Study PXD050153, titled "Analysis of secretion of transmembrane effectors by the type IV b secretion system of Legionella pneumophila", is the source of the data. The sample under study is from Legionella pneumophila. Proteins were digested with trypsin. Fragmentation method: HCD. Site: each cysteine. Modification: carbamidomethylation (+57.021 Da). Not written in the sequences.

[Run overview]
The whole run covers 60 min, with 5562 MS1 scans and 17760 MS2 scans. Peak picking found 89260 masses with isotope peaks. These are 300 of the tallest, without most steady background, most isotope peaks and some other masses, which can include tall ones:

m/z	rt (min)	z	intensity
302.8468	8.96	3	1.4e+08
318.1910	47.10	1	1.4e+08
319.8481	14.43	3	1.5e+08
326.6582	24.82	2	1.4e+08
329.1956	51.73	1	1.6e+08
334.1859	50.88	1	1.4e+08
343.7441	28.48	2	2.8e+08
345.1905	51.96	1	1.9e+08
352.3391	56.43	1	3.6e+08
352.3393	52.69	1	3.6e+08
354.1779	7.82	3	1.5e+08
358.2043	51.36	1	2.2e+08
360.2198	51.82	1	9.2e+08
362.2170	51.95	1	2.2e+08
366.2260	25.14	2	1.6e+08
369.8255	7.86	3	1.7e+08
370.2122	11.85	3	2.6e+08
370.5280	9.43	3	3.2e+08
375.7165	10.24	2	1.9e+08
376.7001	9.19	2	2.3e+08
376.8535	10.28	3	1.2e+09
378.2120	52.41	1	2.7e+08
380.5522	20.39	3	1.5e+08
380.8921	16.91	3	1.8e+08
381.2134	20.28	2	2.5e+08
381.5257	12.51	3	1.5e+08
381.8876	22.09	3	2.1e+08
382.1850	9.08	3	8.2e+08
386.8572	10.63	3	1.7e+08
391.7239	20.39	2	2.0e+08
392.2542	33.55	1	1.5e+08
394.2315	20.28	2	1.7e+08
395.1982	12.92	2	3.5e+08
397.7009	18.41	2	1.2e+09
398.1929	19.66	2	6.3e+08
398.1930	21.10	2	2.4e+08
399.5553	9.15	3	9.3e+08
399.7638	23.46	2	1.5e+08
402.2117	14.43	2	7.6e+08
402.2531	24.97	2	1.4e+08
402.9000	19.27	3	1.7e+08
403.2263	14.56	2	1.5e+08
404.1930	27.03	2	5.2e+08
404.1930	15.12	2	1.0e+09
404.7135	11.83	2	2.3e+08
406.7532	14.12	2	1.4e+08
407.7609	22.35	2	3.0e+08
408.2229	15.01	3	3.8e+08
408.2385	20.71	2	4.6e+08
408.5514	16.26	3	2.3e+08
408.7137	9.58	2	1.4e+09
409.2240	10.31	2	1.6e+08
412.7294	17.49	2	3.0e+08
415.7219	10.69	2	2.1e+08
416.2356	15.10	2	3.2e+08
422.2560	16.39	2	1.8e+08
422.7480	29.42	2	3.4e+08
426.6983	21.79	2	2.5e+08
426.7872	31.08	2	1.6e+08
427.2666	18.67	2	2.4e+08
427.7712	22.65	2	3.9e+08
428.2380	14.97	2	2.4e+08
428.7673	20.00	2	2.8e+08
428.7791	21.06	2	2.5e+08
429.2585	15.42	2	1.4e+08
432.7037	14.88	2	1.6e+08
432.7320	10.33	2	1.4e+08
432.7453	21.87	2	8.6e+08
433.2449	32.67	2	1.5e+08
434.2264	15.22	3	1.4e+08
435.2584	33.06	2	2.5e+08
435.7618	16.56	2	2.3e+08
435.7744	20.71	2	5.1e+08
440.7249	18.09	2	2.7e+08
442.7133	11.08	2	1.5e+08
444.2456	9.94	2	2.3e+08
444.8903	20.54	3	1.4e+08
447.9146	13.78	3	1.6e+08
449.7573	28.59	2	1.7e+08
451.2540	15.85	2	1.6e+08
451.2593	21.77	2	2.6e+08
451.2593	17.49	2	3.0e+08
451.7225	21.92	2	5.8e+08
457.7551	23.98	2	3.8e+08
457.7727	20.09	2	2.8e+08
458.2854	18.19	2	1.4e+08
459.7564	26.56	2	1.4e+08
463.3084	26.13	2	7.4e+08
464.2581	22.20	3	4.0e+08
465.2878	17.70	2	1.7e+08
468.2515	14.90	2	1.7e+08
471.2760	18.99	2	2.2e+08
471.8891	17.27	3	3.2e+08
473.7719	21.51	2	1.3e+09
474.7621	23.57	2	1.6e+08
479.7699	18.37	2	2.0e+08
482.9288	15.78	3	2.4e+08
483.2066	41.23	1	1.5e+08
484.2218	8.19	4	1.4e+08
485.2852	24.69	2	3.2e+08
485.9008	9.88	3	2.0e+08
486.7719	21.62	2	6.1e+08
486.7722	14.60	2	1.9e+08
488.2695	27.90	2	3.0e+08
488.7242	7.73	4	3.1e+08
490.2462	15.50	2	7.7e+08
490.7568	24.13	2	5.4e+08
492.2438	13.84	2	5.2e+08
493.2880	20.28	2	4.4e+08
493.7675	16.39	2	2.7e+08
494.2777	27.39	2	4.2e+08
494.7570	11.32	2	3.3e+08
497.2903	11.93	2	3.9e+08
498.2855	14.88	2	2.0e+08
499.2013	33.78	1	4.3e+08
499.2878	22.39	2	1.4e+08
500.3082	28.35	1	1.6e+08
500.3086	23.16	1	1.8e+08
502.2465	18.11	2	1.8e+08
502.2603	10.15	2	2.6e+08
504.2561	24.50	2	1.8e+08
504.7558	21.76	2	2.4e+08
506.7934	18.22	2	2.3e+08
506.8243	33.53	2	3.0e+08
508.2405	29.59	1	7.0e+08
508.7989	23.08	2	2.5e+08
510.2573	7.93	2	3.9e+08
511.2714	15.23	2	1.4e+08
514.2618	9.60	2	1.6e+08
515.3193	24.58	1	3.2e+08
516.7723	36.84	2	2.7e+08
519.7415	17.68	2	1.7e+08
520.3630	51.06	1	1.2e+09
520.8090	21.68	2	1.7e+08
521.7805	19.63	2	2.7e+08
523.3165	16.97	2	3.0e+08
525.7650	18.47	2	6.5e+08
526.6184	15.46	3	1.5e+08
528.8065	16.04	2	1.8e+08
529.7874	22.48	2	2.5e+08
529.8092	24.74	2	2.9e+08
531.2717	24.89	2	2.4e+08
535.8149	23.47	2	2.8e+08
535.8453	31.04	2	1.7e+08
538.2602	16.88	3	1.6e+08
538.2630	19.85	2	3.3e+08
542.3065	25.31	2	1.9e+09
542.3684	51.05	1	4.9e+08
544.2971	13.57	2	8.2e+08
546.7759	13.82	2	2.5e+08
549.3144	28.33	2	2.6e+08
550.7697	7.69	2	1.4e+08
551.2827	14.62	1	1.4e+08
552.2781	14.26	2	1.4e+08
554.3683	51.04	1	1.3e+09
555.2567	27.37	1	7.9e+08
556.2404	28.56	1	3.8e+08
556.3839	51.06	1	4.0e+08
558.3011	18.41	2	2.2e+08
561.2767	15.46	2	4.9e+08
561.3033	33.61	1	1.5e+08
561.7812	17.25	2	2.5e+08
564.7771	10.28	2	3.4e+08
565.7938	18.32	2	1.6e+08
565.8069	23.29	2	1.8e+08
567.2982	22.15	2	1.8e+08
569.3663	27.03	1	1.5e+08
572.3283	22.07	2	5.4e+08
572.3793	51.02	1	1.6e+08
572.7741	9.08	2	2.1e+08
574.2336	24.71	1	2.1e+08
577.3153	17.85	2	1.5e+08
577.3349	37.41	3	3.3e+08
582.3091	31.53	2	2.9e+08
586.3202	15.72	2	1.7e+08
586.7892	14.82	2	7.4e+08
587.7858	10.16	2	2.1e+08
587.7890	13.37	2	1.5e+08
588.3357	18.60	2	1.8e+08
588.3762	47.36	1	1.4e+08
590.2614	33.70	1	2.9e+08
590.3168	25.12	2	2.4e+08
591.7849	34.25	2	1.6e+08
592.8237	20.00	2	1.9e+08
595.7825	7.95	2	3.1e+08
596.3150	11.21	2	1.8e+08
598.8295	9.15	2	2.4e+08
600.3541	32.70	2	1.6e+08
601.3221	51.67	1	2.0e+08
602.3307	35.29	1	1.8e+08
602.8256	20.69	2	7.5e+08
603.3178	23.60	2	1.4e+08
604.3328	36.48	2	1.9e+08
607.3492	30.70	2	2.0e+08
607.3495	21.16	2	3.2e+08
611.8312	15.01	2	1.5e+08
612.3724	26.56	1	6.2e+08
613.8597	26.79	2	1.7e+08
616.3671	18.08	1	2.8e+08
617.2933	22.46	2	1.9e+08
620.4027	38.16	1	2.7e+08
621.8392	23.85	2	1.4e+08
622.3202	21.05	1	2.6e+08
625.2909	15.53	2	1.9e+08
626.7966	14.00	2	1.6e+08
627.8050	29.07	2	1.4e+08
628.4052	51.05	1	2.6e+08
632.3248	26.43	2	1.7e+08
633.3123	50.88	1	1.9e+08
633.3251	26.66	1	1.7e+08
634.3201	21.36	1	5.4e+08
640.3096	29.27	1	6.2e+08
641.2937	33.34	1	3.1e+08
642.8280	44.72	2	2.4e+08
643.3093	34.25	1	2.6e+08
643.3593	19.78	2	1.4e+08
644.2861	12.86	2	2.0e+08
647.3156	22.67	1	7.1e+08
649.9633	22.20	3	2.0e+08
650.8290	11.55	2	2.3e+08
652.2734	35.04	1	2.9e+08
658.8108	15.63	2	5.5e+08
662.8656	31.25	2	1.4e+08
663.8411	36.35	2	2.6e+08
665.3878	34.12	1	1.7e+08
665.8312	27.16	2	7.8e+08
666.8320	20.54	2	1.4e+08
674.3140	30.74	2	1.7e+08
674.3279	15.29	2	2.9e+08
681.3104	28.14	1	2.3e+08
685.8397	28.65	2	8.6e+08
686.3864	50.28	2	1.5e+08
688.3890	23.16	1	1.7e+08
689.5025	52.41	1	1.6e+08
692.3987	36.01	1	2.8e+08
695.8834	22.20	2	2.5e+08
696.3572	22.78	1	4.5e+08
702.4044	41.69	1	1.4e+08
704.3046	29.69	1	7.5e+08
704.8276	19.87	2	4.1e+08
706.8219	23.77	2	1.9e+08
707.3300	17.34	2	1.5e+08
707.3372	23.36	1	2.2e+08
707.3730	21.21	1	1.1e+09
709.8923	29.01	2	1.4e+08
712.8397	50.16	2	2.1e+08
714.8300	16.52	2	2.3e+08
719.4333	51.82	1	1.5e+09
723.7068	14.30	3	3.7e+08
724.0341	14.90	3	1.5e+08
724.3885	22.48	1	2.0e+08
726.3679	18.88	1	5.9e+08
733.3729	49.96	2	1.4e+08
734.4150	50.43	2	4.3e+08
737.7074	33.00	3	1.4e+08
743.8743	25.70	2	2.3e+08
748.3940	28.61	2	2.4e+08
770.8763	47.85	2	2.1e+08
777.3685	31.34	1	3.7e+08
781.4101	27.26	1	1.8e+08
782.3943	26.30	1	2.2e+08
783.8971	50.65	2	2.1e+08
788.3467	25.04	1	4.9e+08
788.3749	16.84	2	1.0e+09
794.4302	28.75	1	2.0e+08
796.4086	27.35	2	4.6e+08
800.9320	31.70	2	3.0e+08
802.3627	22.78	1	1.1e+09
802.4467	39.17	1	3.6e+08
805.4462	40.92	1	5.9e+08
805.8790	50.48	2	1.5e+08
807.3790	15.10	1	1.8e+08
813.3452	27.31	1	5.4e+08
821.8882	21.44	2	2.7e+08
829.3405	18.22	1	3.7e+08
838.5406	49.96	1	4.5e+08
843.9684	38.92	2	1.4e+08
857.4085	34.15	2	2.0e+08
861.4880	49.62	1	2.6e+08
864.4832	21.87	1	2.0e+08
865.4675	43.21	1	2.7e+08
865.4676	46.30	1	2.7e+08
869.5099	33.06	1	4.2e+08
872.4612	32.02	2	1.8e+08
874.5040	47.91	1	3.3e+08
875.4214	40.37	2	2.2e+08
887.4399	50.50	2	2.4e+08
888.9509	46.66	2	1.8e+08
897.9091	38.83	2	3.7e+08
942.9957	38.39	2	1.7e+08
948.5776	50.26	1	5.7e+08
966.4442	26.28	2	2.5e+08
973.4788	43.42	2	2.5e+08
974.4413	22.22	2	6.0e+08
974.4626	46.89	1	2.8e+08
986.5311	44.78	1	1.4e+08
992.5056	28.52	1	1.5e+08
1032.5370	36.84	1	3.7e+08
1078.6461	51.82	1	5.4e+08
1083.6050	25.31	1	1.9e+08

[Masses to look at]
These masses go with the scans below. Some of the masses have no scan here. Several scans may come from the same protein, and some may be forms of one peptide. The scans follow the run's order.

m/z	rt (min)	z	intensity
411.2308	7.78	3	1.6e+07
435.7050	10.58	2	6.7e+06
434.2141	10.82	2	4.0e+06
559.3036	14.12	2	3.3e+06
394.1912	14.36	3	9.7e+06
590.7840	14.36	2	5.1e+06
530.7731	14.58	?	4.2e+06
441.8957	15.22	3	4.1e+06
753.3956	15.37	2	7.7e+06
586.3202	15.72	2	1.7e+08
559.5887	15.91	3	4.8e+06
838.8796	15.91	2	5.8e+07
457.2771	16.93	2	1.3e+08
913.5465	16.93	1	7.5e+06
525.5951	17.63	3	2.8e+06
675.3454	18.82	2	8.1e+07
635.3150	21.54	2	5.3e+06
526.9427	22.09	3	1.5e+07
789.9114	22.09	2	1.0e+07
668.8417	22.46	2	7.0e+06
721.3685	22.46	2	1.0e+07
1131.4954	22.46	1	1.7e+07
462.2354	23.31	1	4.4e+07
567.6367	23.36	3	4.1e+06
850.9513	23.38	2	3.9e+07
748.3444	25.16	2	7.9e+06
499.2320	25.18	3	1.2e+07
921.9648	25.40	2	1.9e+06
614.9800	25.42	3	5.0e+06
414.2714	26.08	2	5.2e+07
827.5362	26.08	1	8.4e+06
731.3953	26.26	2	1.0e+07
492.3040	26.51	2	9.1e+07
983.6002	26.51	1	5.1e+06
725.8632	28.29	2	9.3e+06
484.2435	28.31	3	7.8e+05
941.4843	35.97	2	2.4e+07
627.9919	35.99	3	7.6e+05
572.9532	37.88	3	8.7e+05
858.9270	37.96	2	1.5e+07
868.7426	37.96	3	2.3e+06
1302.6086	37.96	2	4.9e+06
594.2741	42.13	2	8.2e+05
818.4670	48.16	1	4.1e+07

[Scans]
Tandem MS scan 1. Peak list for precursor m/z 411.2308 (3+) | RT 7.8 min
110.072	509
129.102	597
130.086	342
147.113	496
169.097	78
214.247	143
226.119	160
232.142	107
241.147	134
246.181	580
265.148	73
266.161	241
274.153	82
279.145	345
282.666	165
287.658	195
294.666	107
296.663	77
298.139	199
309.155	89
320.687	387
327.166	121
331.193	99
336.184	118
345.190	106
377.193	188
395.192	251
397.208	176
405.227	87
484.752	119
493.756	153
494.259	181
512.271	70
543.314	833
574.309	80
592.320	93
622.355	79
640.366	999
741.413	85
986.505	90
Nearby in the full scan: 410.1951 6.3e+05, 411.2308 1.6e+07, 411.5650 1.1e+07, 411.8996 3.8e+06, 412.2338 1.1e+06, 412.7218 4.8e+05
Fragment assignments: 147.113 is y1 | 246.181 is y2 | 543.314 is y5 | 640.366 is y6 | 320.687 is y6^2 | 741.413 is y7 | 266.161 is b2 | 592.320 is b5 | 296.663 is b5^2 | 345.190 is b6^2 | 986.505 is b9 | 493.756 is b9^2 | 129.102 is y1-18 | 130.086 is y1-17 | 622.355 is y6-18 | 574.309 is b5-18 | 287.658 is b5-18^2 | 336.184 is b6-18^2 | 484.752 is b9-18^2 | 405.227 is precursor-18^3 | 169.097 is int(PA) | 226.119 is int(PQ) | 298.139 is int(PAE) | 309.155 is int(PQT-18) | 327.166 is int(PQT) | 395.192 is int(PPAE) | 397.208 is int(PAEV) | 494.259 is int(PPAEV) | 110.072 is immonium H
Assignment: HKPQTPPAEVK (confidence 99%)
From: Putative auto-transporter adhesin head GIN domain-containing protein (JBJ86_04065, A0AAN5PFL7)

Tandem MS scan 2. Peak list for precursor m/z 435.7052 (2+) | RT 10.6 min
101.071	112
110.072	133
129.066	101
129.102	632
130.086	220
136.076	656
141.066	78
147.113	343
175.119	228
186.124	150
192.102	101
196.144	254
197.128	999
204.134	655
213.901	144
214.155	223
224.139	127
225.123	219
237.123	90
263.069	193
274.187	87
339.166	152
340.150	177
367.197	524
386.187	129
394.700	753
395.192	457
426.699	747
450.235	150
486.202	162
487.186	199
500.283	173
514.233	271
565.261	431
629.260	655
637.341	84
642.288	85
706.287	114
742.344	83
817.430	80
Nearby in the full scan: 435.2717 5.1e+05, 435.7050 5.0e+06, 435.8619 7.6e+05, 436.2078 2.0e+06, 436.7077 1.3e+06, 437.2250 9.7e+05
Fragment assignments: 147.113 is y1 | 204.134 is y2 | 367.197 is y3 | 514.233 is y4 | 629.260 is y5 | 742.344 is y6 | 129.102 is y1-18 | 130.086 is y1-17 | 186.124 is y2-18 | 450.235 is y4-64 | 565.261 is y5-64 | 224.139 is b2-18 | 225.123 is b2-17 | 339.166 is b3-18 | 340.150 is b3-17 | 486.202 is b4-18 | 487.186 is b4-17 | 706.287 is b6-18 | 101.071 is a1 | 214.155 is a2 | 426.699 is precursor-18^2 | 263.069 is int(DM(ox)) | 136.076 is immonium Y
Assignment: QLDM(ox)YGK (confidence 99%)
From: Putative auto-transporter adhesin head GIN domain-containing protein (JBJ86_04065, A0AAN5PFL7)

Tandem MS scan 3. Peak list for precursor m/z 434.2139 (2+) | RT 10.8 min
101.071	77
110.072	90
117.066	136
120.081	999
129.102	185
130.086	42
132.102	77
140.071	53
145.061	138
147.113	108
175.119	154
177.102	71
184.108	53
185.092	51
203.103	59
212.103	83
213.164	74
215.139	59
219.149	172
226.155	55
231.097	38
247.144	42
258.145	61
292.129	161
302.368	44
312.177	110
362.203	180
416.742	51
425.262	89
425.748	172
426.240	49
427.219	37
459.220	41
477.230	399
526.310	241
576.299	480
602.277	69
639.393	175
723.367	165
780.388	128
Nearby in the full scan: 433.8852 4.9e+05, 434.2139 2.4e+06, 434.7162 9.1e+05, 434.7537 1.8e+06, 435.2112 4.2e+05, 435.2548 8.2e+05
Fragment assignments: 147.113 is y1 | 362.203 is y3 | 477.230 is y4 | 576.299 is y5 | 723.367 is y6 | 780.388 is y7 | 145.061 is b2 | 292.129 is b3 | 129.102 is y1-18 | 130.086 is y1-17 | 258.145 is y2-17 | 459.220 is y4-18 | 117.066 is a2 | 219.149 is int(FV-28) | 247.144 is int(FV) | 101.071 is immonium Q | 120.081 is immonium F
Assignment: SGFVDSQK (confidence 99%)
From: BON domain-containing protein (osmY_2, A0A130QCT0)

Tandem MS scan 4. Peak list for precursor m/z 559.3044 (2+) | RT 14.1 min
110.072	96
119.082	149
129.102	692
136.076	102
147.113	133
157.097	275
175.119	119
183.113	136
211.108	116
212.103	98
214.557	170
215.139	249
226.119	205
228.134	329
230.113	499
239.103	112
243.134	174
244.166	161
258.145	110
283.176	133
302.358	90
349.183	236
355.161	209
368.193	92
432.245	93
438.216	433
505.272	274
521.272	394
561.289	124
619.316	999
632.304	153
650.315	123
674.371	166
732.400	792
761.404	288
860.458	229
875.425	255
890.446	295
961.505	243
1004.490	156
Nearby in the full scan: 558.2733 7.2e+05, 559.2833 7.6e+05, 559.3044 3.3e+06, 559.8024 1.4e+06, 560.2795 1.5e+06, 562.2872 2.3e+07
Fragment assignments: 175.119 is y1 | 349.183 is y3 | 505.272 is y5 | 619.316 is y6 | 732.400 is y7 | 860.458 is y8 | 961.505 is y9 | 157.097 is b2 | 258.145 is b3 | 368.193 is b4-18 | 129.102 is a2 | 212.103 is int(TQ-18) | 228.134 is int(IN) | 230.113 is int(TQ)
Assignment: GVTQINGVSSR (confidence 99%)
From: Putative auto-transporter adhesin head GIN domain-containing protein (JBJ86_04065, A0AAN5PFL7)

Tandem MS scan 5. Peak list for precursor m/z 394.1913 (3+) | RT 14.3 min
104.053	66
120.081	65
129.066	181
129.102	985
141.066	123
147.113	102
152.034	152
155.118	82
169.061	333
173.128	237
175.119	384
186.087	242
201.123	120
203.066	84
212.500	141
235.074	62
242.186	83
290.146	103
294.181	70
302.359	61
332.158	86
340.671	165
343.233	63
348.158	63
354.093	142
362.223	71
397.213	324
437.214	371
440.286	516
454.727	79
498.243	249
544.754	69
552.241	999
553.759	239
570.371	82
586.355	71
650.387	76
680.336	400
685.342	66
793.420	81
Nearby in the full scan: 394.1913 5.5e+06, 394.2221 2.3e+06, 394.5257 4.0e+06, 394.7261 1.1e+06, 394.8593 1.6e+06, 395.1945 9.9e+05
Fragment assignments: 175.119 is y1 | 290.146 is y2 | 437.214 is y3 | 552.241 is y4 | 680.336 is y5 | 340.671 is y5^2 | 793.420 is y6 | 397.213 is y6^2 | 454.727 is y7^2 | 498.243 is y8^2 | 186.087 is b2 | 332.158 is y5-17^2 | 553.759 is y9-17^2 | 169.061 is b2-17 | 203.066 is int(SD) | 242.186 is int(LK) | 120.081 is immonium F
Assignment: GQSDLKDFDR (confidence 99%)
From: Putative auto-transporter adhesin head GIN domain-containing protein (JBJ86_04065, A0AAN5PFL7)

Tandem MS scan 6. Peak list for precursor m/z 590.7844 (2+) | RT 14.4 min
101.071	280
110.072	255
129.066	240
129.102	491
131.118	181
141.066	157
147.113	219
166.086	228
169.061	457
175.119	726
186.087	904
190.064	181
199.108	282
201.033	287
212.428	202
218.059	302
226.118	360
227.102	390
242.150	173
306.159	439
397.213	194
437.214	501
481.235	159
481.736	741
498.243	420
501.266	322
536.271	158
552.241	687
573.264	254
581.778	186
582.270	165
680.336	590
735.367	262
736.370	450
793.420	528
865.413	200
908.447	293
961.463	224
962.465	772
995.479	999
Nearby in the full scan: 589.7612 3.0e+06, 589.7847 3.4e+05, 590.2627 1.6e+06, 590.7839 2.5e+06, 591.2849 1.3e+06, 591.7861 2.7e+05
The same neutral mass as scan 5, in a different charge state and at about the same time. Recurring here: that scan's b2, y1, y3, y4, y5, y6, y6^2 and y8^2.
Fragment assignments: 175.119 is y1 | 437.214 is y3 | 552.241 is y4 | 680.336 is y5 | 793.420 is y6 | 397.213 is y6^2 | 908.447 is y7 | 995.479 is y8 | 498.243 is y8^2 | 186.087 is b2 | 169.061 is b2-17 | 306.159 is b6-18^2 | 581.778 is precursor-18^2 | 582.270 is precursor-17^2 | 101.071 is immonium Q
Assignment: GQSDLKDFDR (confidence 99%)
From: Putative auto-transporter adhesin head GIN domain-containing protein (JBJ86_04065, A0AAN5PFL7)

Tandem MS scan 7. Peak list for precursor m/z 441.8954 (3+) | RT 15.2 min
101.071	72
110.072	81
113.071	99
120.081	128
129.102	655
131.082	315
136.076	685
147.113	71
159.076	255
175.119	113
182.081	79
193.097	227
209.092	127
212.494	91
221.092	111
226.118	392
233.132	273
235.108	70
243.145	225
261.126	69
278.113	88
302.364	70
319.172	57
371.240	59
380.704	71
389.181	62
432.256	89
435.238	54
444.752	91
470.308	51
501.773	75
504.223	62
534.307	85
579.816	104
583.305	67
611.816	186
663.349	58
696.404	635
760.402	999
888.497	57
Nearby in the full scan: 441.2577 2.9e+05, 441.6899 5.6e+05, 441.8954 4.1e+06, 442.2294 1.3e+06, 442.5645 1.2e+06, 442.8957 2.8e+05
Fragment assignments: 175.119 is y1 | 435.238 is y3 | 534.307 is y4 | 663.349 is y5 | 760.402 is y6 | 380.704 is y6^2 | 888.497 is y7 | 444.752 is y7^2 | 501.773 is y8^2 | 583.305 is y9^2 | 611.816 is y10^2 | 159.076 is b2 | 371.240 is y3-64 | 470.308 is y4-64 | 696.404 is y6-64 | 579.816 is y10-64^2 | 131.082 is a2 | 193.097 is int(GY-28) | 221.092 is int(GY) | 233.132 is int(M(ox)L-28) | 243.145 is int(NK) | 261.126 is int(M(ox)L) | 278.113 is int(YN) | 136.076 is immonium Y
Assignment: TGYNKPEVM(ox)LR (confidence 99%)
From: Putative auto-transporter adhesin head GIN domain-containing protein (JBJ86_04065, A0AAN5PFL7)

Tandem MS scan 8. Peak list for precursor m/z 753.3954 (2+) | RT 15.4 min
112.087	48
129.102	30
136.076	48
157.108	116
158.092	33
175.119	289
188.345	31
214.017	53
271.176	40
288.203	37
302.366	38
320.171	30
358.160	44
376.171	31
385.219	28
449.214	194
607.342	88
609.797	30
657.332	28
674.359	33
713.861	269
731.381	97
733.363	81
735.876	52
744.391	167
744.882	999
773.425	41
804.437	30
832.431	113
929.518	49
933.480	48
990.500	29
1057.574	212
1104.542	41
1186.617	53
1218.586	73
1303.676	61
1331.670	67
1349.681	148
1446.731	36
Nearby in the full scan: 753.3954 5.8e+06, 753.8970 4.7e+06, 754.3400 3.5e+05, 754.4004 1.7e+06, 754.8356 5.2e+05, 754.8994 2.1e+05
Fragment assignments: 175.119 is y1 | 288.203 is y2 | 674.359 is y6 | 773.425 is y7 | 929.518 is y9 | 1057.574 is y11 | 1186.617 is y12 | 1349.681 is y13 | 320.171 is b2 | 449.214 is b3 | 733.363 is b7 | 832.431 is b8 | 933.480 is b9 | 990.500 is b10 | 1104.542 is b11 | 1218.586 is b12 | 609.797 is b12^2 | 1331.670 is b13 | 157.108 is y1-18 | 158.092 is y1-17 | 271.176 is y2-17 | 385.219 is y3-17 | 657.332 is y6-17 | 804.437 is a8 | 1303.676 is a13 | 744.391 is precursor-18^2 | 744.882 is precursor-17^2 | 112.087 is immonium R-17 | 136.076 is immonium Y
Assignment: RYEGAGVVTGNNLR (confidence 50%) or RYEGAGVVTGNNIR (confidence 50%)
From: Putative auto-transporter adhesin head GIN domain-containing protein (JBJ86_04065, A0AAN5PFL7)

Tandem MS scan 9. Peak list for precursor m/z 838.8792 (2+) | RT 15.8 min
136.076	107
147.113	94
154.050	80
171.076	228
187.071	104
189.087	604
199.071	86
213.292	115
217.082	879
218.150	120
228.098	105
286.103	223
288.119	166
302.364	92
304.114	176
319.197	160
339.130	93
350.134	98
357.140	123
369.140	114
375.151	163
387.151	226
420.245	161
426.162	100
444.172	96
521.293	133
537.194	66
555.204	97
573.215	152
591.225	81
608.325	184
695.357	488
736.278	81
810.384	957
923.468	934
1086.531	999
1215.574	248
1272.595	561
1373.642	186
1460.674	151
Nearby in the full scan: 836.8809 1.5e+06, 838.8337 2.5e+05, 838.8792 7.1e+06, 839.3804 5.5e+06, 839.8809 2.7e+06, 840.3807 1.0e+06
Fragment assignments: 147.113 is y1 | 218.150 is y2 | 319.197 is y3 | 420.245 is y4 | 521.293 is y5 | 608.325 is y6 | 695.357 is y7 | 810.384 is y8 | 923.468 is y9 | 1086.531 is y10 | 1215.574 is y11 | 1272.595 is y12 | 1373.642 is y13 | 1460.674 is y14 | 217.082 is b2 | 304.114 is b3 | 591.225 is b6 | 199.071 is b2-18 | 286.103 is b3-18 | 387.151 is b4-18 | 444.172 is b5-18 | 573.215 is b6-18 | 736.278 is b7-18 | 189.087 is a2 | 187.071 is int(GE) | 288.119 is int(TGE) | 350.134 is int(GEY) | 375.151 is int(ESTG) | 136.076 is immonium Y
Assignment: SESTGEYLDSSTTTAK (confidence 99%)
From: BON domain-containing protein (osmY_2, A0A130QCT0)

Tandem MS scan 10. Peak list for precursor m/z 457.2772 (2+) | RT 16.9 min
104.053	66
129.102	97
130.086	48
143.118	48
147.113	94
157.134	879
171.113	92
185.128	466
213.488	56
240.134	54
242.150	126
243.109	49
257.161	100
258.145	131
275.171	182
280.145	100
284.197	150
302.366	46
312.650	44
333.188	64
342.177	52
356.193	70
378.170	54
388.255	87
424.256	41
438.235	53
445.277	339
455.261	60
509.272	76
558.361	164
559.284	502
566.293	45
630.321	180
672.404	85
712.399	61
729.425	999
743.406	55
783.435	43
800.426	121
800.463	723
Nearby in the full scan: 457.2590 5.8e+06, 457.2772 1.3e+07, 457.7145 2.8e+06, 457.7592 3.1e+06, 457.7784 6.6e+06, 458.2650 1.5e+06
Fragment assignments: 147.113 is y1 | 275.171 is y2 | 388.255 is y3 | 445.277 is y4 | 558.361 is y5 | 672.404 is y6 | 729.425 is y7 | 800.463 is y8 | 185.128 is b2 | 242.150 is b3 | 356.193 is b4 | 129.102 is y1-18 | 130.086 is y1-17 | 257.161 is y2-18 | 258.145 is y2-17 | 712.399 is y7-17 | 783.435 is y8-17 | 509.272 is b6-17 | 157.134 is a2 | 143.118 is int(IG-28) | 171.113 is int(IG) | 243.109 is int(AGN) | 284.197 is int(IGL) | 342.177 is int(GNIG)
Assignment: LAGNIGLQK (confidence 99%)
From: Putative auto-transporter adhesin head GIN domain-containing protein (JBJ86_04065, A0AAN5PFL7)

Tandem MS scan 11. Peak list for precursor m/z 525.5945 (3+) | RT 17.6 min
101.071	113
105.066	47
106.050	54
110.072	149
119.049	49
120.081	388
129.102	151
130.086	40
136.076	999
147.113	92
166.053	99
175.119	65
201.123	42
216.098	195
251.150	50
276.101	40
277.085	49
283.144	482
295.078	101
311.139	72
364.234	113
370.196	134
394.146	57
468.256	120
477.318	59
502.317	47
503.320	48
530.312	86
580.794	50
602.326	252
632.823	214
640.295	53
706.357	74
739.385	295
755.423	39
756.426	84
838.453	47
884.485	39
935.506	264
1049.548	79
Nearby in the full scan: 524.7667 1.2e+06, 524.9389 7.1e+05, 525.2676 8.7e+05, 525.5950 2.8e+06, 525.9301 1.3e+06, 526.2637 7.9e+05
Fragment assignments: 175.119 is y1 | 602.326 is y5 | 739.385 is y6 | 370.196 is y6^2 | 838.453 is y7 | 935.506 is y8 | 468.256 is y8^2 | 1049.548 is y9 | 632.823 is y11^2 | 706.357 is y12^2 | 311.139 is b2 | 580.794 is y10-17^2 | 283.144 is a2 | 216.098 is int(SQ) | 101.071 is immonium Q | 110.072 is immonium H | 120.081 is immonium F | 136.076 is immonium Y
Assignment: YFSQNPVHGEQLR (confidence 99%)
From: Protein LphB (C3928_05535, A0A2S6F238)

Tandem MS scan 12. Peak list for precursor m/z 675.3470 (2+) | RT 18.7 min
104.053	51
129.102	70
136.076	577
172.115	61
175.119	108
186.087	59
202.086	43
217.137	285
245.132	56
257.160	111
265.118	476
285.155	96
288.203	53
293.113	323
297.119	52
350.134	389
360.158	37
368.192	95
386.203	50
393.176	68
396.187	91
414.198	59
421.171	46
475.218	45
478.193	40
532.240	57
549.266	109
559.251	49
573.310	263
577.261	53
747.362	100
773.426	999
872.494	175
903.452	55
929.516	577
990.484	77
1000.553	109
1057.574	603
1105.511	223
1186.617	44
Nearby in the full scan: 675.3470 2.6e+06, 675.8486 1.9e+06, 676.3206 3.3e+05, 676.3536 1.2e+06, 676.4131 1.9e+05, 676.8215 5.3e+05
Fragment assignments: 175.119 is y1 | 288.203 is y2 | 573.310 is y5 | 773.426 is y7 | 872.494 is y8 | 929.516 is y9 | 1000.553 is y10 | 1057.574 is y11 | 1186.617 is y12 | 293.113 is b2 | 350.134 is b3 | 421.171 is b4 | 478.193 is b5 | 577.261 is b6 | 559.251 is b6-18 | 265.118 is a2 | 393.176 is a4 | 549.266 is a6 | 186.087 is int(GAG) | 285.155 is int(GAGV) | 136.076 is immonium Y
Assignment: YEGAGVVTGNNLR (confidence 50%) or YEGAGVVTGNNIR (confidence 50%)
From: Putative auto-transporter adhesin head GIN domain-containing protein (JBJ86_04065, A0AAN5PFL7)

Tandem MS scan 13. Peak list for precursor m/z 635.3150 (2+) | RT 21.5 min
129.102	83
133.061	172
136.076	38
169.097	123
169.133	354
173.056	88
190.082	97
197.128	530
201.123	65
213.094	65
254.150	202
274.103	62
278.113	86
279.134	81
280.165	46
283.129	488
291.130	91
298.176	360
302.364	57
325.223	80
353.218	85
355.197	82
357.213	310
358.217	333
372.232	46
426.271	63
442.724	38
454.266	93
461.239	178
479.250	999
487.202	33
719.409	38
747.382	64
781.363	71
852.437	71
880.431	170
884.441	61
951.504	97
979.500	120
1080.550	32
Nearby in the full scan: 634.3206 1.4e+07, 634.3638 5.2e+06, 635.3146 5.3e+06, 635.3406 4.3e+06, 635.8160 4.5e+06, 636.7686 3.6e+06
Fragment assignments: 133.061 is y1 | 190.082 is y2 | 291.130 is y3 | 781.363 is b7 | 880.431 is b8 | 979.500 is b9 | 1080.550 is b10 | 173.056 is y2-17 | 274.103 is y3-17 | 852.437 is a8 | 951.504 is a9 | 136.076 is immonium Y
Assignment: FRYEGAGVVTGN (confidence 90%)
From: Putative auto-transporter adhesin head GIN domain-containing protein (JBJ86_04065, A0AAN5PFL7)

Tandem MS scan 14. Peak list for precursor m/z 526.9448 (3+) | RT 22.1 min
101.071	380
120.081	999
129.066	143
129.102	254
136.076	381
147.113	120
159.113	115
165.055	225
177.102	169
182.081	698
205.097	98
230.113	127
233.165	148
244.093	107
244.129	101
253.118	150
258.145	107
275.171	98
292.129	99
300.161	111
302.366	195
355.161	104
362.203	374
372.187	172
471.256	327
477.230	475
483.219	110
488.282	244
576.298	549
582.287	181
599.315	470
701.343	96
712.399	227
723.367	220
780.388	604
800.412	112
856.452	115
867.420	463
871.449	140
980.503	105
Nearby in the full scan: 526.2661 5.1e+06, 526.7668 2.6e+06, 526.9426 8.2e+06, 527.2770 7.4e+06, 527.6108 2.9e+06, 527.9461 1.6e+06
Relative to scan 3, the neutral mass is about 711.40 Da heavier. Recurring here: that scan's y1, y3, y4, y5, y6 and y7. Shifted by that mass: that scan's b2 to 856.452 (b8 here).
Fragment assignments: 147.113 is y1 | 275.171 is y2 | 362.203 is y3 | 477.230 is y4 | 576.298 is y5 | 723.367 is y6 | 780.388 is y7 | 867.420 is y8 | 980.503 is y9 | 244.129 is b2 | 372.187 is b3 | 471.256 is b4 | 599.315 is b5 | 300.161 is b5^2 | 712.399 is b6 | 856.452 is b8 | 129.102 is y1-18 | 258.145 is y2-17 | 230.113 is y4-18^2 | 355.161 is b3-17 | 582.287 is b5-17 | 177.102 is int(GF-28) | 205.097 is int(GF) | 244.093 is int(DQ) | 292.129 is int(SGF) | 101.071 is immonium Q | 120.081 is immonium F
Assignment: KDQVQLSGFVDSQK (confidence 99%)
From: BON domain-containing protein (osmY_2, A0A130QCT0)

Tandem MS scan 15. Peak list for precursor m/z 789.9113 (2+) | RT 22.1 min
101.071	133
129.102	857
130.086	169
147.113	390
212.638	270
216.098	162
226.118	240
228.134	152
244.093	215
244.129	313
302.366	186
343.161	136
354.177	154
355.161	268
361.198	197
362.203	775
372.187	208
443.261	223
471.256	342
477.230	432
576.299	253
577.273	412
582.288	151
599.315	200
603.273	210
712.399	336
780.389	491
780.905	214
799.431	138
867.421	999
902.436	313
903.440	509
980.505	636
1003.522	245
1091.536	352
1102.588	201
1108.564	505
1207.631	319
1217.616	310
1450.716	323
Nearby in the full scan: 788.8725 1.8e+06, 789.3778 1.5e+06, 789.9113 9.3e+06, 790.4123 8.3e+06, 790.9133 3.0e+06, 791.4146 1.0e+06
The same neutral mass as scan 14, in a different charge state and at about the same time. The peaks in common include that scan's b6, y1, y3, y4, y5, y7, y8 and y9.
Fragment assignments: 147.113 is y1 | 362.203 is y3 | 477.230 is y4 | 576.299 is y5 | 780.389 is y7 | 867.421 is y8 | 980.505 is y9 | 1108.564 is y10 | 1207.631 is y11 | 1450.716 is y13 | 244.129 is b2 | 372.187 is b3 | 471.256 is b4 | 599.315 is b5 | 712.399 is b6 | 799.431 is b7 | 1003.522 is b9 | 1102.588 is b10 | 1217.616 is b11 | 129.102 is y1-18 | 130.086 is y1-17 | 1091.536 is y10-17 | 226.118 is b2-18 | 354.177 is b3-18 | 355.161 is b3-17 | 582.288 is b5-17 | 443.261 is a4 | 780.905 is precursor-18^2 | 216.098 is int(SQ) | 228.134 is int(QV) | 244.093 is int(DQ) | 343.161 is int(DQV) | 101.071 is immonium Q
Assignment: KDQVQLSGFVDSQK (confidence 99%)
From: BON domain-containing protein (osmY_2, A0A130QCT0)

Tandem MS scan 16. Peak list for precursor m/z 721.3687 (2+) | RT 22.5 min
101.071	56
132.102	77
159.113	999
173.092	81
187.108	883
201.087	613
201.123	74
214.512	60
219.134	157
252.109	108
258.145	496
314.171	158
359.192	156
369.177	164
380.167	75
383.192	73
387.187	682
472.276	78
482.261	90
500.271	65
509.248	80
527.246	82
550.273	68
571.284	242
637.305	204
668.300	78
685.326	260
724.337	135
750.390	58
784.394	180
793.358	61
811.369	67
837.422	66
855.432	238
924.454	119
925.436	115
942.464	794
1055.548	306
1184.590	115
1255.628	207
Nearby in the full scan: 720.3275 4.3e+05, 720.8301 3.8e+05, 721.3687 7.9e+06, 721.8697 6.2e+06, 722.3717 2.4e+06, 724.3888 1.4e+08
Fragment assignments: 132.102 is y1 | 219.134 is y2 | 571.284 is y5 | 685.326 is y6 | 784.394 is y7 | 855.432 is y8 | 942.464 is y9 | 1055.548 is y10 | 1184.590 is y11 | 1255.628 is y12 | 187.108 is b2 | 258.145 is b3 | 387.187 is b4 | 500.271 is b5 | 201.123 is y2-18 | 668.300 is y6-17 | 837.422 is y8-18 | 924.454 is y9-18 | 925.436 is y9-17 | 369.177 is b4-18 | 482.261 is b5-18 | 159.113 is a2 | 359.192 is a4 | 472.276 is a5 | 173.092 is int(AE-28) | 201.087 is int(AE) | 252.109 is int(NH) | 314.171 is int(AEI) | 380.167 is int(NHQ) | 101.071 is immonium Q
Assignment: SVAEISAVNHQSSL (confidence 99%)
From: Putative auto-transporter adhesin head GIN domain-containing protein (JBJ86_04065, A0AAN5PFL7)

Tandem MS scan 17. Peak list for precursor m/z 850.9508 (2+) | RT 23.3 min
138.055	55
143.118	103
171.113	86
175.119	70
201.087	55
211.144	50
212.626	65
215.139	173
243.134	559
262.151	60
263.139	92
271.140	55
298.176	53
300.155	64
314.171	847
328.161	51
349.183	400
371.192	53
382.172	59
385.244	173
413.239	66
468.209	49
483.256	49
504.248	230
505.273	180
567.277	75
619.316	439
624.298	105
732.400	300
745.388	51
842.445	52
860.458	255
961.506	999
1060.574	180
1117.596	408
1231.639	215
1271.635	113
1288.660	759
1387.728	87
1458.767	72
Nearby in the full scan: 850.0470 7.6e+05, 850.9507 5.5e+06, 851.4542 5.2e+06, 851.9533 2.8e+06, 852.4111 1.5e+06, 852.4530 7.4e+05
Relative to scan 4, the neutral mass is about 583.29 Da heavier. The peaks in common include that scan's y1, y3, y5, y6, y7, y8 and y9.
Fragment assignments: 175.119 is y1 | 262.151 is y2 | 349.183 is y3 | 505.273 is y5 | 619.316 is y6 | 732.400 is y7 | 860.458 is y8 | 961.506 is y9 | 1060.574 is y10 | 1117.596 is y11 | 1231.639 is y12 | 1288.660 is y13 | 1387.728 is y14 | 1458.767 is y15 | 243.134 is b2 | 314.171 is b3 | 413.239 is b4 | 1271.635 is y13-17 | 567.277 is b6-17 | 624.298 is b7-17 | 215.139 is a2 | 385.244 is a4 | 143.118 is int(AV-28) | 171.113 is int(AV) | 201.087 is int(EA) | 271.140 is int(VGN) | 300.155 is int(EAV) | 328.161 is int(VGNG)
Assignment: LEAVGNGVTQINGVSSR (confidence 99%)
From: Putative auto-transporter adhesin head GIN domain-containing protein (JBJ86_04065, A0AAN5PFL7)

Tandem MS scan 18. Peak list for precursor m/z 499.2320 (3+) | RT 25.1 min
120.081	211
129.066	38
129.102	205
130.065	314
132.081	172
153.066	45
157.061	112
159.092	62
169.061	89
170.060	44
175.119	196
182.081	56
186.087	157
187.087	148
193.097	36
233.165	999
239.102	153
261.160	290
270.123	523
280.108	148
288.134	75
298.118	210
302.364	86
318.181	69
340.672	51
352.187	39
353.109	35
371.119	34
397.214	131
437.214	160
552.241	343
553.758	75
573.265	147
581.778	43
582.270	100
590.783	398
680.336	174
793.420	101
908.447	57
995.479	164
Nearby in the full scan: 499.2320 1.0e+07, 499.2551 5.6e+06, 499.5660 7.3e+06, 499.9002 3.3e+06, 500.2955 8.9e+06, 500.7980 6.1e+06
Against scan 6, this peptide measures about 315.12 Da heavier. The peaks in common include that scan's y1, y3, y4, y5, y6, y6^2, y7 and y8.
Fragment assignments: 175.119 is y1 | 437.214 is y3 | 552.241 is y4 | 680.336 is y5 | 340.672 is y5^2 | 793.420 is y6 | 397.214 is y6^2 | 908.447 is y7 | 995.479 is y8 | 590.783 is y10^2 | 553.758 is y9-17^2 | 581.778 is y10-18^2 | 582.270 is y10-17^2 | 298.118 is b2-18 | 288.134 is a2 | 120.081 is immonium F | 159.092 is immonium W
Assignment: EWGQSDLKDFDR (confidence 99%)
From: Putative auto-transporter adhesin head GIN domain-containing protein (JBJ86_04065, A0AAN5PFL7)

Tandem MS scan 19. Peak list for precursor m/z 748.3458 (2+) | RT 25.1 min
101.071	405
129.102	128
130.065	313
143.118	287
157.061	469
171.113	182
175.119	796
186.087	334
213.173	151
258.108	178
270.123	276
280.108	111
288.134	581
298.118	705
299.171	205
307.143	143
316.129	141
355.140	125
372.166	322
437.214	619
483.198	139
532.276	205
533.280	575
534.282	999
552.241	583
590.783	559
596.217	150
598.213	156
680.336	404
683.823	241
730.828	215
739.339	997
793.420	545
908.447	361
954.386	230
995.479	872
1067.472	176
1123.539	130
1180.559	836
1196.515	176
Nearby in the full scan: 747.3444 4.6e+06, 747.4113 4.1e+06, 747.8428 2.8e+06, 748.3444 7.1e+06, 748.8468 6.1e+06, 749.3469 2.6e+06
Same neutral mass as scan 18, in a different charge state and at about the same time. Shared peaks include scan 18's y1, y3, y4, y5, y6, y7, y8 and y10^2.
Fragment assignments: 175.119 is y1 | 437.214 is y3 | 552.241 is y4 | 680.336 is y5 | 793.420 is y6 | 908.447 is y7 | 995.479 is y8 | 1123.539 is y9 | 1180.559 is y10 | 590.783 is y10^2 | 683.823 is y11^2 | 316.129 is b2 | 298.118 is b2-18 | 355.140 is b3-18 | 483.198 is b4-18 | 288.134 is a2 | 739.339 is precursor-18^2 | 186.087 is int(GQ) | 372.166 is int(WGQ) | 101.071 is immonium Q
Assignment: EWGQSDLKDFDR (confidence 99%)
From: Putative auto-transporter adhesin head GIN domain-containing protein (JBJ86_04065, A0AAN5PFL7)

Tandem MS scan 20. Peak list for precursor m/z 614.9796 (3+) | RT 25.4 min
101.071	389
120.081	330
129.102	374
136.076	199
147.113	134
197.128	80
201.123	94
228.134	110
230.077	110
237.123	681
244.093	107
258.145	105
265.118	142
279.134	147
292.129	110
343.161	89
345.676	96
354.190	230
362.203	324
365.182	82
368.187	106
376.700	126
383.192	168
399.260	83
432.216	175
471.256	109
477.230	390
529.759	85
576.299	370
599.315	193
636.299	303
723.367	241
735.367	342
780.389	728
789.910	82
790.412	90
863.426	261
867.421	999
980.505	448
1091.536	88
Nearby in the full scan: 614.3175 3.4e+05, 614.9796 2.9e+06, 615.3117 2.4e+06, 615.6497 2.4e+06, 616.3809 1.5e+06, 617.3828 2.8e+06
Against scan 14, the neutral mass is about 264.10 Da heavier. Recurring here: scan 14's y1, y3, y4, y5, y6, y7, y8 and y9. Shifted by that mass, divided by the ion's charge: that scan's b3 to 636.299 (b5 here), b4 to 735.367 (b6 here), b5 to 863.426 (b7 here), b5^2 to 432.216 (b7^2 here).
Fragment assignments: 147.113 is y1 | 362.203 is y3 | 477.230 is y4 | 576.299 is y5 | 723.367 is y6 | 780.389 is y7 | 867.421 is y8 | 980.505 is y9 | 789.910 is y14^2 | 265.118 is b2 | 636.299 is b5 | 735.367 is b6 | 368.187 is b6^2 | 863.426 is b7 | 432.216 is b7^2 | 129.102 is y1-18 | 258.145 is y2-17 | 1091.536 is y10-17 | 237.123 is a2 | 201.123 is int(LS) | 228.134 is int(QV) | 244.093 is int(DQ) | 292.129 is int(SGF) | 343.161 is int(DQV) | 471.256 is int(KDQV) | 101.071 is immonium Q | 120.081 is immonium F | 136.076 is immonium Y | 790.412 is y14^2+i
Assignment: TYKDQVQLSGFVDSQK (confidence 99%)
From: BON domain-containing protein (osmY_2, A0A130QCT0)

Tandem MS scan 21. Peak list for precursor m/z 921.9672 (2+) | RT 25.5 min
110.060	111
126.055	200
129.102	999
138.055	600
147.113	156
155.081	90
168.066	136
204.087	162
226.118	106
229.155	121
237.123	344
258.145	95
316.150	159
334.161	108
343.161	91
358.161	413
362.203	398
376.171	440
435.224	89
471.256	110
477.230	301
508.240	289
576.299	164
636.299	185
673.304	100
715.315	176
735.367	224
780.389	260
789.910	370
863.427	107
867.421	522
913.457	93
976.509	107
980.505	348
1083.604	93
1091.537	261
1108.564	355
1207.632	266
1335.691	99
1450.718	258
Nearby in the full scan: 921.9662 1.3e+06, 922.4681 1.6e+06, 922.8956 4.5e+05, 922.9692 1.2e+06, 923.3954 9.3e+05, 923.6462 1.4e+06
The same neutral mass as scan 20, in a different charge state and at about the same time. Recurring here: that scan's y1, y3, y4, y5, y7, y8, y9 and y14^2.
Fragment assignments: 147.113 is y1 | 362.203 is y3 | 477.230 is y4 | 576.299 is y5 | 780.389 is y7 | 867.421 is y8 | 980.505 is y9 | 1108.564 is y10 | 1207.632 is y11 | 1335.691 is y12 | 1450.718 is y13 | 789.910 is y14^2 | 508.240 is b4 | 636.299 is b5 | 735.367 is b6 | 863.427 is b7 | 976.509 is b8 | 129.102 is y1-18 | 258.145 is y2-17 | 1091.537 is y10-17 | 237.123 is a2 | 913.457 is precursor-17^2 | 343.161 is int(DQV) | 471.256 is int(KDQV)
Assignment: TYKDQVQLSGFVDSQK (confidence 99%)
From: BON domain-containing protein (osmY_2, A0A130QCT0)

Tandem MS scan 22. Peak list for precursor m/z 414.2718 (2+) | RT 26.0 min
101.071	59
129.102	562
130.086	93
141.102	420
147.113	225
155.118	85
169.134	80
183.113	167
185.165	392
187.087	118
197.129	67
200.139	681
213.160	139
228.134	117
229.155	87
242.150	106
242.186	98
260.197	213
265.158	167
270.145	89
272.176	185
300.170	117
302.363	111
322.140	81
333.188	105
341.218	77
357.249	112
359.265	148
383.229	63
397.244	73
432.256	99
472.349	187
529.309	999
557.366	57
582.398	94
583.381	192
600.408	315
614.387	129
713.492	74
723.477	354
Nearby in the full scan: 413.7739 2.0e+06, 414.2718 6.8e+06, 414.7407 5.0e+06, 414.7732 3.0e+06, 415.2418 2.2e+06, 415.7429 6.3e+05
Fragment assignments: 147.113 is y1 | 260.197 is y2 | 359.265 is y3 | 472.349 is y4 | 600.408 is y5 | 713.492 is y6 | 357.249 is y6^2 | 228.134 is b2 | 129.102 is y1-18 | 130.086 is y1-17 | 242.186 is y2-18 | 583.381 is y5-17 | 200.139 is a2 | 341.218 is int(QIV) | 101.071 is immonium Q
Assignment: NLQIVLK (confidence 98%)
From: Putative auto-transporter adhesin head GIN domain-containing protein (JBJ86_04065, A0AAN5PFL7)

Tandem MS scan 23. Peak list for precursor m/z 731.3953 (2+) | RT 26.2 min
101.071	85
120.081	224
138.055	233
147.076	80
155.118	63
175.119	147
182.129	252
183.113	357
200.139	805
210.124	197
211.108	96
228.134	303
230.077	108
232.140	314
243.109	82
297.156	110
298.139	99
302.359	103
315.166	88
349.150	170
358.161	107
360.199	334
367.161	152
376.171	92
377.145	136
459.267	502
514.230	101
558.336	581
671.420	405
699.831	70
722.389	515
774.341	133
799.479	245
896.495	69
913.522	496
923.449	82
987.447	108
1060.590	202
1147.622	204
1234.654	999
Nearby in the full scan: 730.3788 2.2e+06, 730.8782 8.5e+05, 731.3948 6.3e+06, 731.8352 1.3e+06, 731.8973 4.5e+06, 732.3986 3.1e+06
Fragment assignments: 175.119 is y1 | 232.140 is y2 | 360.199 is y3 | 459.267 is y4 | 558.336 is y5 | 671.420 is y6 | 799.479 is y7 | 913.522 is y8 | 1060.590 is y9 | 1147.622 is y10 | 1234.654 is y11 | 228.134 is b2 | 315.166 is b3 | 896.495 is y8-17 | 210.124 is b2-18 | 211.108 is b2-17 | 297.156 is b3-18 | 298.139 is b3-17 | 774.341 is b7-17 | 101.071 is a1 | 200.139 is a2 | 722.389 is precursor-18^2 | 243.109 is int(NQ) | 349.150 is int(SFN) | 120.081 is immonium F
Assignment: QVSSFNQIVVQGR (confidence 99%)
From: Putative auto-transporter adhesin head GIN domain-containing protein (JBJ86_04065, A0AAN5PFL7)

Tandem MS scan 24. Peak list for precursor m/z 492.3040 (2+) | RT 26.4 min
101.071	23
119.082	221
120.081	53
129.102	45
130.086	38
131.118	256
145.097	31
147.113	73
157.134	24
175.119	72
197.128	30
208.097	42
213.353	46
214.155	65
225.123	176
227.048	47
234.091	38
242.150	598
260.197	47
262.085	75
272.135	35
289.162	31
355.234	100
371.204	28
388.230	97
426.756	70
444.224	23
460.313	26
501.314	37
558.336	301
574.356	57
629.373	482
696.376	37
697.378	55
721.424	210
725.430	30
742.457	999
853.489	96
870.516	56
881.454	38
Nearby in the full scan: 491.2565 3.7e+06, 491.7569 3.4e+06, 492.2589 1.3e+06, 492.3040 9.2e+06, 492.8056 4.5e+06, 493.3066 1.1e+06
Fragment assignments: 175.119 is y1 | 289.162 is y2 | 388.230 is y3 | 501.314 is y4 | 558.336 is y5 | 629.373 is y6 | 742.457 is y7 | 870.516 is y8 | 242.150 is b2 | 355.234 is b3 | 272.135 is y2-17 | 371.204 is y3-17 | 725.430 is y7-17 | 853.489 is y8-17 | 225.123 is b2-17 | 214.155 is a2 | 101.071 is immonium Q
Assignment: IQLAGIVNR (confidence 99%)
From: Putative auto-transporter adhesin head GIN domain-containing protein (JBJ86_04065, A0AAN5PFL7)

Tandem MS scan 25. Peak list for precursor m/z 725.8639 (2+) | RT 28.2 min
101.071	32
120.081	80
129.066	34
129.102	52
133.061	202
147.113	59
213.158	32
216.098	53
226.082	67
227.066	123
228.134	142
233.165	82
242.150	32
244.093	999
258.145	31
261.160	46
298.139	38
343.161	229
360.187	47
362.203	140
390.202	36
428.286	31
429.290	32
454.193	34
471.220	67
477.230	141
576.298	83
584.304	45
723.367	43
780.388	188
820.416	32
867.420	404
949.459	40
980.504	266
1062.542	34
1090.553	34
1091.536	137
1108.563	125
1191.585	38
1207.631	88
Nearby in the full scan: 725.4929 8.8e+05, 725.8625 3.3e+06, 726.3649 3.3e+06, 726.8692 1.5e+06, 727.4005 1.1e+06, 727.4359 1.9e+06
Compared with scan 15, this peptide measures about 128.09 Da lighter. Recurring here: that scan's y3, y4, y5, y7, y8, y9, y10 and y11. Moved by the same mass: scan 15's b3 to 244.093 (b2 here), b4 to 343.161 (b3 here), b5 to 471.220 (b4 here), b6 to 584.304 (b5 here).
Fragment assignments: 147.113 is y1 | 362.203 is y3 | 477.230 is y4 | 576.298 is y5 | 723.367 is y6 | 780.388 is y7 | 867.420 is y8 | 980.504 is y9 | 1108.563 is y10 | 1207.631 is y11 | 244.093 is b2 | 343.161 is b3 | 471.220 is b4 | 584.304 is b5 | 129.102 is y1-18 | 258.145 is y2-17 | 1090.553 is y10-18 | 1091.536 is y10-17 | 226.082 is b2-18 | 227.066 is b2-17 | 454.193 is b4-17 | 216.098 is a2 | 228.134 is int(QV) | 242.150 is int(QL) | 101.071 is immonium Q | 120.081 is immonium F
Assignment: DQVQLSGFVDSQK (confidence 99%)
From: BON domain-containing protein (osmY_2, A0A130QCT0)

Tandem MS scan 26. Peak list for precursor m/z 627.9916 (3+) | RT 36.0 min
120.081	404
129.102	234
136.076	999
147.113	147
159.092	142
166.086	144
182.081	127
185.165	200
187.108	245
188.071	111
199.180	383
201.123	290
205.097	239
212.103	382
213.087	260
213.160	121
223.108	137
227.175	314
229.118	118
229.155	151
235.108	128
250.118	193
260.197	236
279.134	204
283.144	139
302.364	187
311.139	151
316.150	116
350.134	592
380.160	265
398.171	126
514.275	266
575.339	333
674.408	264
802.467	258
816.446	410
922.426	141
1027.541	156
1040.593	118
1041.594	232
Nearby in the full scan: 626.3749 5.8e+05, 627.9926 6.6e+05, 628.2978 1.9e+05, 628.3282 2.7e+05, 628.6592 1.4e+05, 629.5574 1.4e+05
Fragment assignments: 147.113 is y1 | 260.197 is y2 | 575.339 is y5 | 674.408 is y6 | 802.467 is y8 | 187.108 is b2 | 129.102 is y1-18 | 316.150 is int(TVD) | 136.076 is immonium Y
Assignment: VSLGQGYPDYGAVTVDIK (confidence 90%)
From: Putative auto-transporter adhesin head GIN domain-containing protein (JBJ86_04065, A0AAN5PFL7)

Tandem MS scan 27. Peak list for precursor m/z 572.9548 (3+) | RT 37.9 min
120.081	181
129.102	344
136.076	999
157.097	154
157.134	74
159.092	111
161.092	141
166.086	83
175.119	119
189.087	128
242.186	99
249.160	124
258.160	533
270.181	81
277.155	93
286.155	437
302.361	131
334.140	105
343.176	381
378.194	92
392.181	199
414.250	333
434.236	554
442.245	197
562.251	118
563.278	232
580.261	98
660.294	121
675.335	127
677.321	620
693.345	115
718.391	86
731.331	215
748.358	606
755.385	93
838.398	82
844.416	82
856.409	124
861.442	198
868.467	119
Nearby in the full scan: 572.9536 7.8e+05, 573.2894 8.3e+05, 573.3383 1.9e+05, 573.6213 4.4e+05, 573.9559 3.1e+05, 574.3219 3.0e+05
Fragment assignments: 175.119 is y1 | 434.236 is y4 | 563.278 is y5 | 677.321 is y6 | 748.358 is y7 | 861.442 is y8 | 189.087 is b2 | 580.261 is b5 | 693.345 is b6 | 856.409 is b7 | 660.294 is y6-17 | 731.331 is y7-17 | 844.416 is y8-17 | 334.140 is b3-18 | 562.251 is b5-18 | 675.335 is b6-18 | 838.398 is b7-18 | 161.092 is a2 | 249.160 is int(YL-28) | 277.155 is int(YL) | 392.181 is int(YLD) | 136.076 is immonium Y
Assignment: TSYLDLYLANEGTTR (confidence 99%)
From: Putative auto-transporter adhesin head GIN domain-containing protein (JBJ86_04065, A0AAN5PFL7)

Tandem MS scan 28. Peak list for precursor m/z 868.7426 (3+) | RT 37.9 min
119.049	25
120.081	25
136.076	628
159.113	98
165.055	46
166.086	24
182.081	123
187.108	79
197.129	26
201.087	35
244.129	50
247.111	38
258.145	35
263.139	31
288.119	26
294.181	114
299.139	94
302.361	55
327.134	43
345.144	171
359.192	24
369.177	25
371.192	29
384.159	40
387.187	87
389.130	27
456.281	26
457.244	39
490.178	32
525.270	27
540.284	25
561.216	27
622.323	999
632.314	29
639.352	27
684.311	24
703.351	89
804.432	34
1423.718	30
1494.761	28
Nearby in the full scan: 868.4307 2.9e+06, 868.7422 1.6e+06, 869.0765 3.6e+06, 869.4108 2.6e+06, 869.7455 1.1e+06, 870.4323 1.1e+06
Relative to scan 16, this peptide measures about 1162.48 Da heavier. Recurring here: that scan's b2, b3 and b4.
Fragment assignments: 182.081 is y1 | 345.144 is y2 | 187.108 is b2 | 258.145 is b3 | 387.187 is b4 | 1423.718 is b14 | 1494.761 is b15 | 327.134 is y2-18 | 369.177 is b4-18 | 703.351 is b14-18^2 | 159.113 is a2 | 359.192 is a4 | 201.087 is int(AE) | 288.119 is int(ATD) | 389.130 is int(DASD) | 136.076 is immonium Y
Assignment: SVAEISAVNHQSSLATDASDIYYY (confidence 90%)
From: Putative auto-transporter adhesin head GIN domain-containing protein (JBJ86_04065, A0AAN5PFL7)

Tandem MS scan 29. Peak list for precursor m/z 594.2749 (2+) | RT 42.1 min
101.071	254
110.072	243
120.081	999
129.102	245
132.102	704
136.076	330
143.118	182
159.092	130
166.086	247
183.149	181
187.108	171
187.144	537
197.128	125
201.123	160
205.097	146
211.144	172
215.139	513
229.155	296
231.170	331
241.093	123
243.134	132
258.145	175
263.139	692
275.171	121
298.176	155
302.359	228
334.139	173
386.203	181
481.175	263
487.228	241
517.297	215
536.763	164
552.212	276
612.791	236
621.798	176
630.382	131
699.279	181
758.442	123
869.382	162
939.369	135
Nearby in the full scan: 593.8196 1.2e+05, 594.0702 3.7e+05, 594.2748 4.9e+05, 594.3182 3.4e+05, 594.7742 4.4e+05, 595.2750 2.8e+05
Fragment assignments: 132.102 is y1 | 231.170 is y2 | 334.139 is b3 | 481.175 is b4 | 552.212 is b5 | 699.279 is b6 | 939.369 is b9-18 | 120.081 is immonium F
Assignment: ADFM(ox)AFNGSVL (confidence 99%)
From: Putative auto-transporter adhesin head GIN domain-containing protein (JBJ86_04065, A0AAN5PFL7)

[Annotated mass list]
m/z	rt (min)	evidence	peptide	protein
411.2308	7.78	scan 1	HKPQTPPAEVK	Putative auto-transporter adhesin head GIN domain-containing protein (A0AAN5PFL7)
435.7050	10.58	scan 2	QLDM(ox)YGK	Putative auto-transporter adhesin head GIN domain-containing protein (A0AAN5PFL7)
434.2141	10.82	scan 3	SGFVDSQK	BON domain-containing protein (A0A130QCT0)
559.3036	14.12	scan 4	GVTQINGVSSR	Putative auto-transporter adhesin head GIN domain-containing protein (A0AAN5PFL7)
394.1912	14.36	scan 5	GQSDLKDFDR	Putative auto-transporter adhesin head GIN domain-containing protein (A0AAN5PFL7)
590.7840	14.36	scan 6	GQSDLKDFDR	Putative auto-transporter adhesin head GIN domain-containing protein (A0AAN5PFL7)
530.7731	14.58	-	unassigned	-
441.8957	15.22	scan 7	TGYNKPEVM(ox)LR	Putative auto-transporter adhesin head GIN domain-containing protein (A0AAN5PFL7)
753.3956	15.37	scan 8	RYEGAGVVTGNNLR (I or L uncertain)	Putative auto-transporter adhesin head GIN domain-containing protein (A0AAN5PFL7)
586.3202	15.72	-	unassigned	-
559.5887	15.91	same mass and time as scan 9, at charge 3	SESTGEYLDSSTTTAK	BON domain-containing protein (A0A130QCT0)
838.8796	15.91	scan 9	SESTGEYLDSSTTTAK	BON domain-containing protein (A0A130QCT0)
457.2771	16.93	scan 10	LAGNIGLQK	Putative auto-transporter adhesin head GIN domain-containing protein (A0AAN5PFL7)
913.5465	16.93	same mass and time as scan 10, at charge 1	LAGNIGLQK	Putative auto-transporter adhesin head GIN domain-containing protein (A0AAN5PFL7)
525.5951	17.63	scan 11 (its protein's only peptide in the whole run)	YFSQNPVHGEQLR	Protein LphB (A0A2S6F238) (rests on one peptide)
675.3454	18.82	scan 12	YEGAGVVTGNNLR (I or L uncertain)	Putative auto-transporter adhesin head GIN domain-containing protein (A0AAN5PFL7)
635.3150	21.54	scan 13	FRYEGAGVVTGN	Putative auto-transporter adhesin head GIN domain-containing protein (A0AAN5PFL7)
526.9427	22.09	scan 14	KDQVQLSGFVDSQK	BON domain-containing protein (A0A130QCT0)
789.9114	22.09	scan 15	KDQVQLSGFVDSQK	BON domain-containing protein (A0A130QCT0)
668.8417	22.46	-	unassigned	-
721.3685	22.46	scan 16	SVAEISAVNHQSSL	Putative auto-transporter adhesin head GIN domain-containing protein (A0AAN5PFL7)
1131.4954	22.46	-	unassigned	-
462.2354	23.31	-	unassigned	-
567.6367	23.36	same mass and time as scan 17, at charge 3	LEAVGNGVTQINGVSSR	Putative auto-transporter adhesin head GIN domain-containing protein (A0AAN5PFL7)
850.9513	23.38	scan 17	LEAVGNGVTQINGVSSR	Putative auto-transporter adhesin head GIN domain-containing protein (A0AAN5PFL7)
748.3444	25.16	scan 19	EWGQSDLKDFDR	Putative auto-transporter adhesin head GIN domain-containing protein (A0AAN5PFL7)
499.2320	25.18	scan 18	EWGQSDLKDFDR	Putative auto-transporter adhesin head GIN domain-containing protein (A0AAN5PFL7)
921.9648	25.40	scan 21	TYKDQVQLSGFVDSQK	BON domain-containing protein (A0A130QCT0)
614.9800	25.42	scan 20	TYKDQVQLSGFVDSQK	BON domain-containing protein (A0A130QCT0)
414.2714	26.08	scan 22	NLQIVLK	Putative auto-transporter adhesin head GIN domain-containing protein (A0AAN5PFL7)
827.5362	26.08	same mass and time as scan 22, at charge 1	NLQIVLK	Putative auto-transporter adhesin head GIN domain-containing protein (A0AAN5PFL7)
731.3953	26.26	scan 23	QVSSFNQIVVQGR	Putative auto-transporter adhesin head GIN domain-containing protein (A0AAN5PFL7)
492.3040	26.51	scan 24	IQLAGIVNR	Putative auto-transporter adhesin head GIN domain-containing protein (A0AAN5PFL7)
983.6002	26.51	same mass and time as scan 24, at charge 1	IQLAGIVNR	Putative auto-transporter adhesin head GIN domain-containing protein (A0AAN5PFL7)
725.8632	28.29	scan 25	DQVQLSGFVDSQK	BON domain-containing protein (A0A130QCT0)
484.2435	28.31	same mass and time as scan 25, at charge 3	DQVQLSGFVDSQK	BON domain-containing protein (A0A130QCT0)
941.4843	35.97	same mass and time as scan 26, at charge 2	VSLGQGYPDYGAVTVDIK	Putative auto-transporter adhesin head GIN domain-containing protein (A0AAN5PFL7)
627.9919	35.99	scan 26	VSLGQGYPDYGAVTVDIK	Putative auto-transporter adhesin head GIN domain-containing protein (A0AAN5PFL7)
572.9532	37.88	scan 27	TSYLDLYLANEGTTR	Putative auto-transporter adhesin head GIN domain-containing protein (A0AAN5PFL7)
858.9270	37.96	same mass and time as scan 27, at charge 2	TSYLDLYLANEGTTR	Putative auto-transporter adhesin head GIN domain-containing protein (A0AAN5PFL7)
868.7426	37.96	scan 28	SVAEISAVNHQSSLATDASDIYYY	Putative auto-transporter adhesin head GIN domain-containing protein (A0AAN5PFL7)
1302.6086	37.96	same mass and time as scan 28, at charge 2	SVAEISAVNHQSSLATDASDIYYY	Putative auto-transporter adhesin head GIN domain-containing protein (A0AAN5PFL7)
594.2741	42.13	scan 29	ADFM(ox)AFNGSVL	Putative auto-transporter adhesin head GIN domain-containing protein (A0AAN5PFL7)
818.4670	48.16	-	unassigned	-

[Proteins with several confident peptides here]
- Scans 1, 2, 4, 5, 6, 7, 8, 10, 12, 13, 16, 17, 18, 19, 22, 23, 24, 26, 27, 28 and 29: 19 peptides of Putative auto-transporter adhesin head GIN domain-containing protein (JBJ86_04065, A0AAN5PFL7). These scans cover residues 21-31, 43-55, 62-72, 92-109, 116-178, 193-199, 222-230, 259-282, 289-299 and 303-314 of its 320 residues.
- Scans 3, 9, 14, 15, 20, 21 and 25: 5 peptides of BON domain-containing protein (osmY_2, A0A130QCT0). These scans cover residues 26-41 and 61-76 of its 103 residues.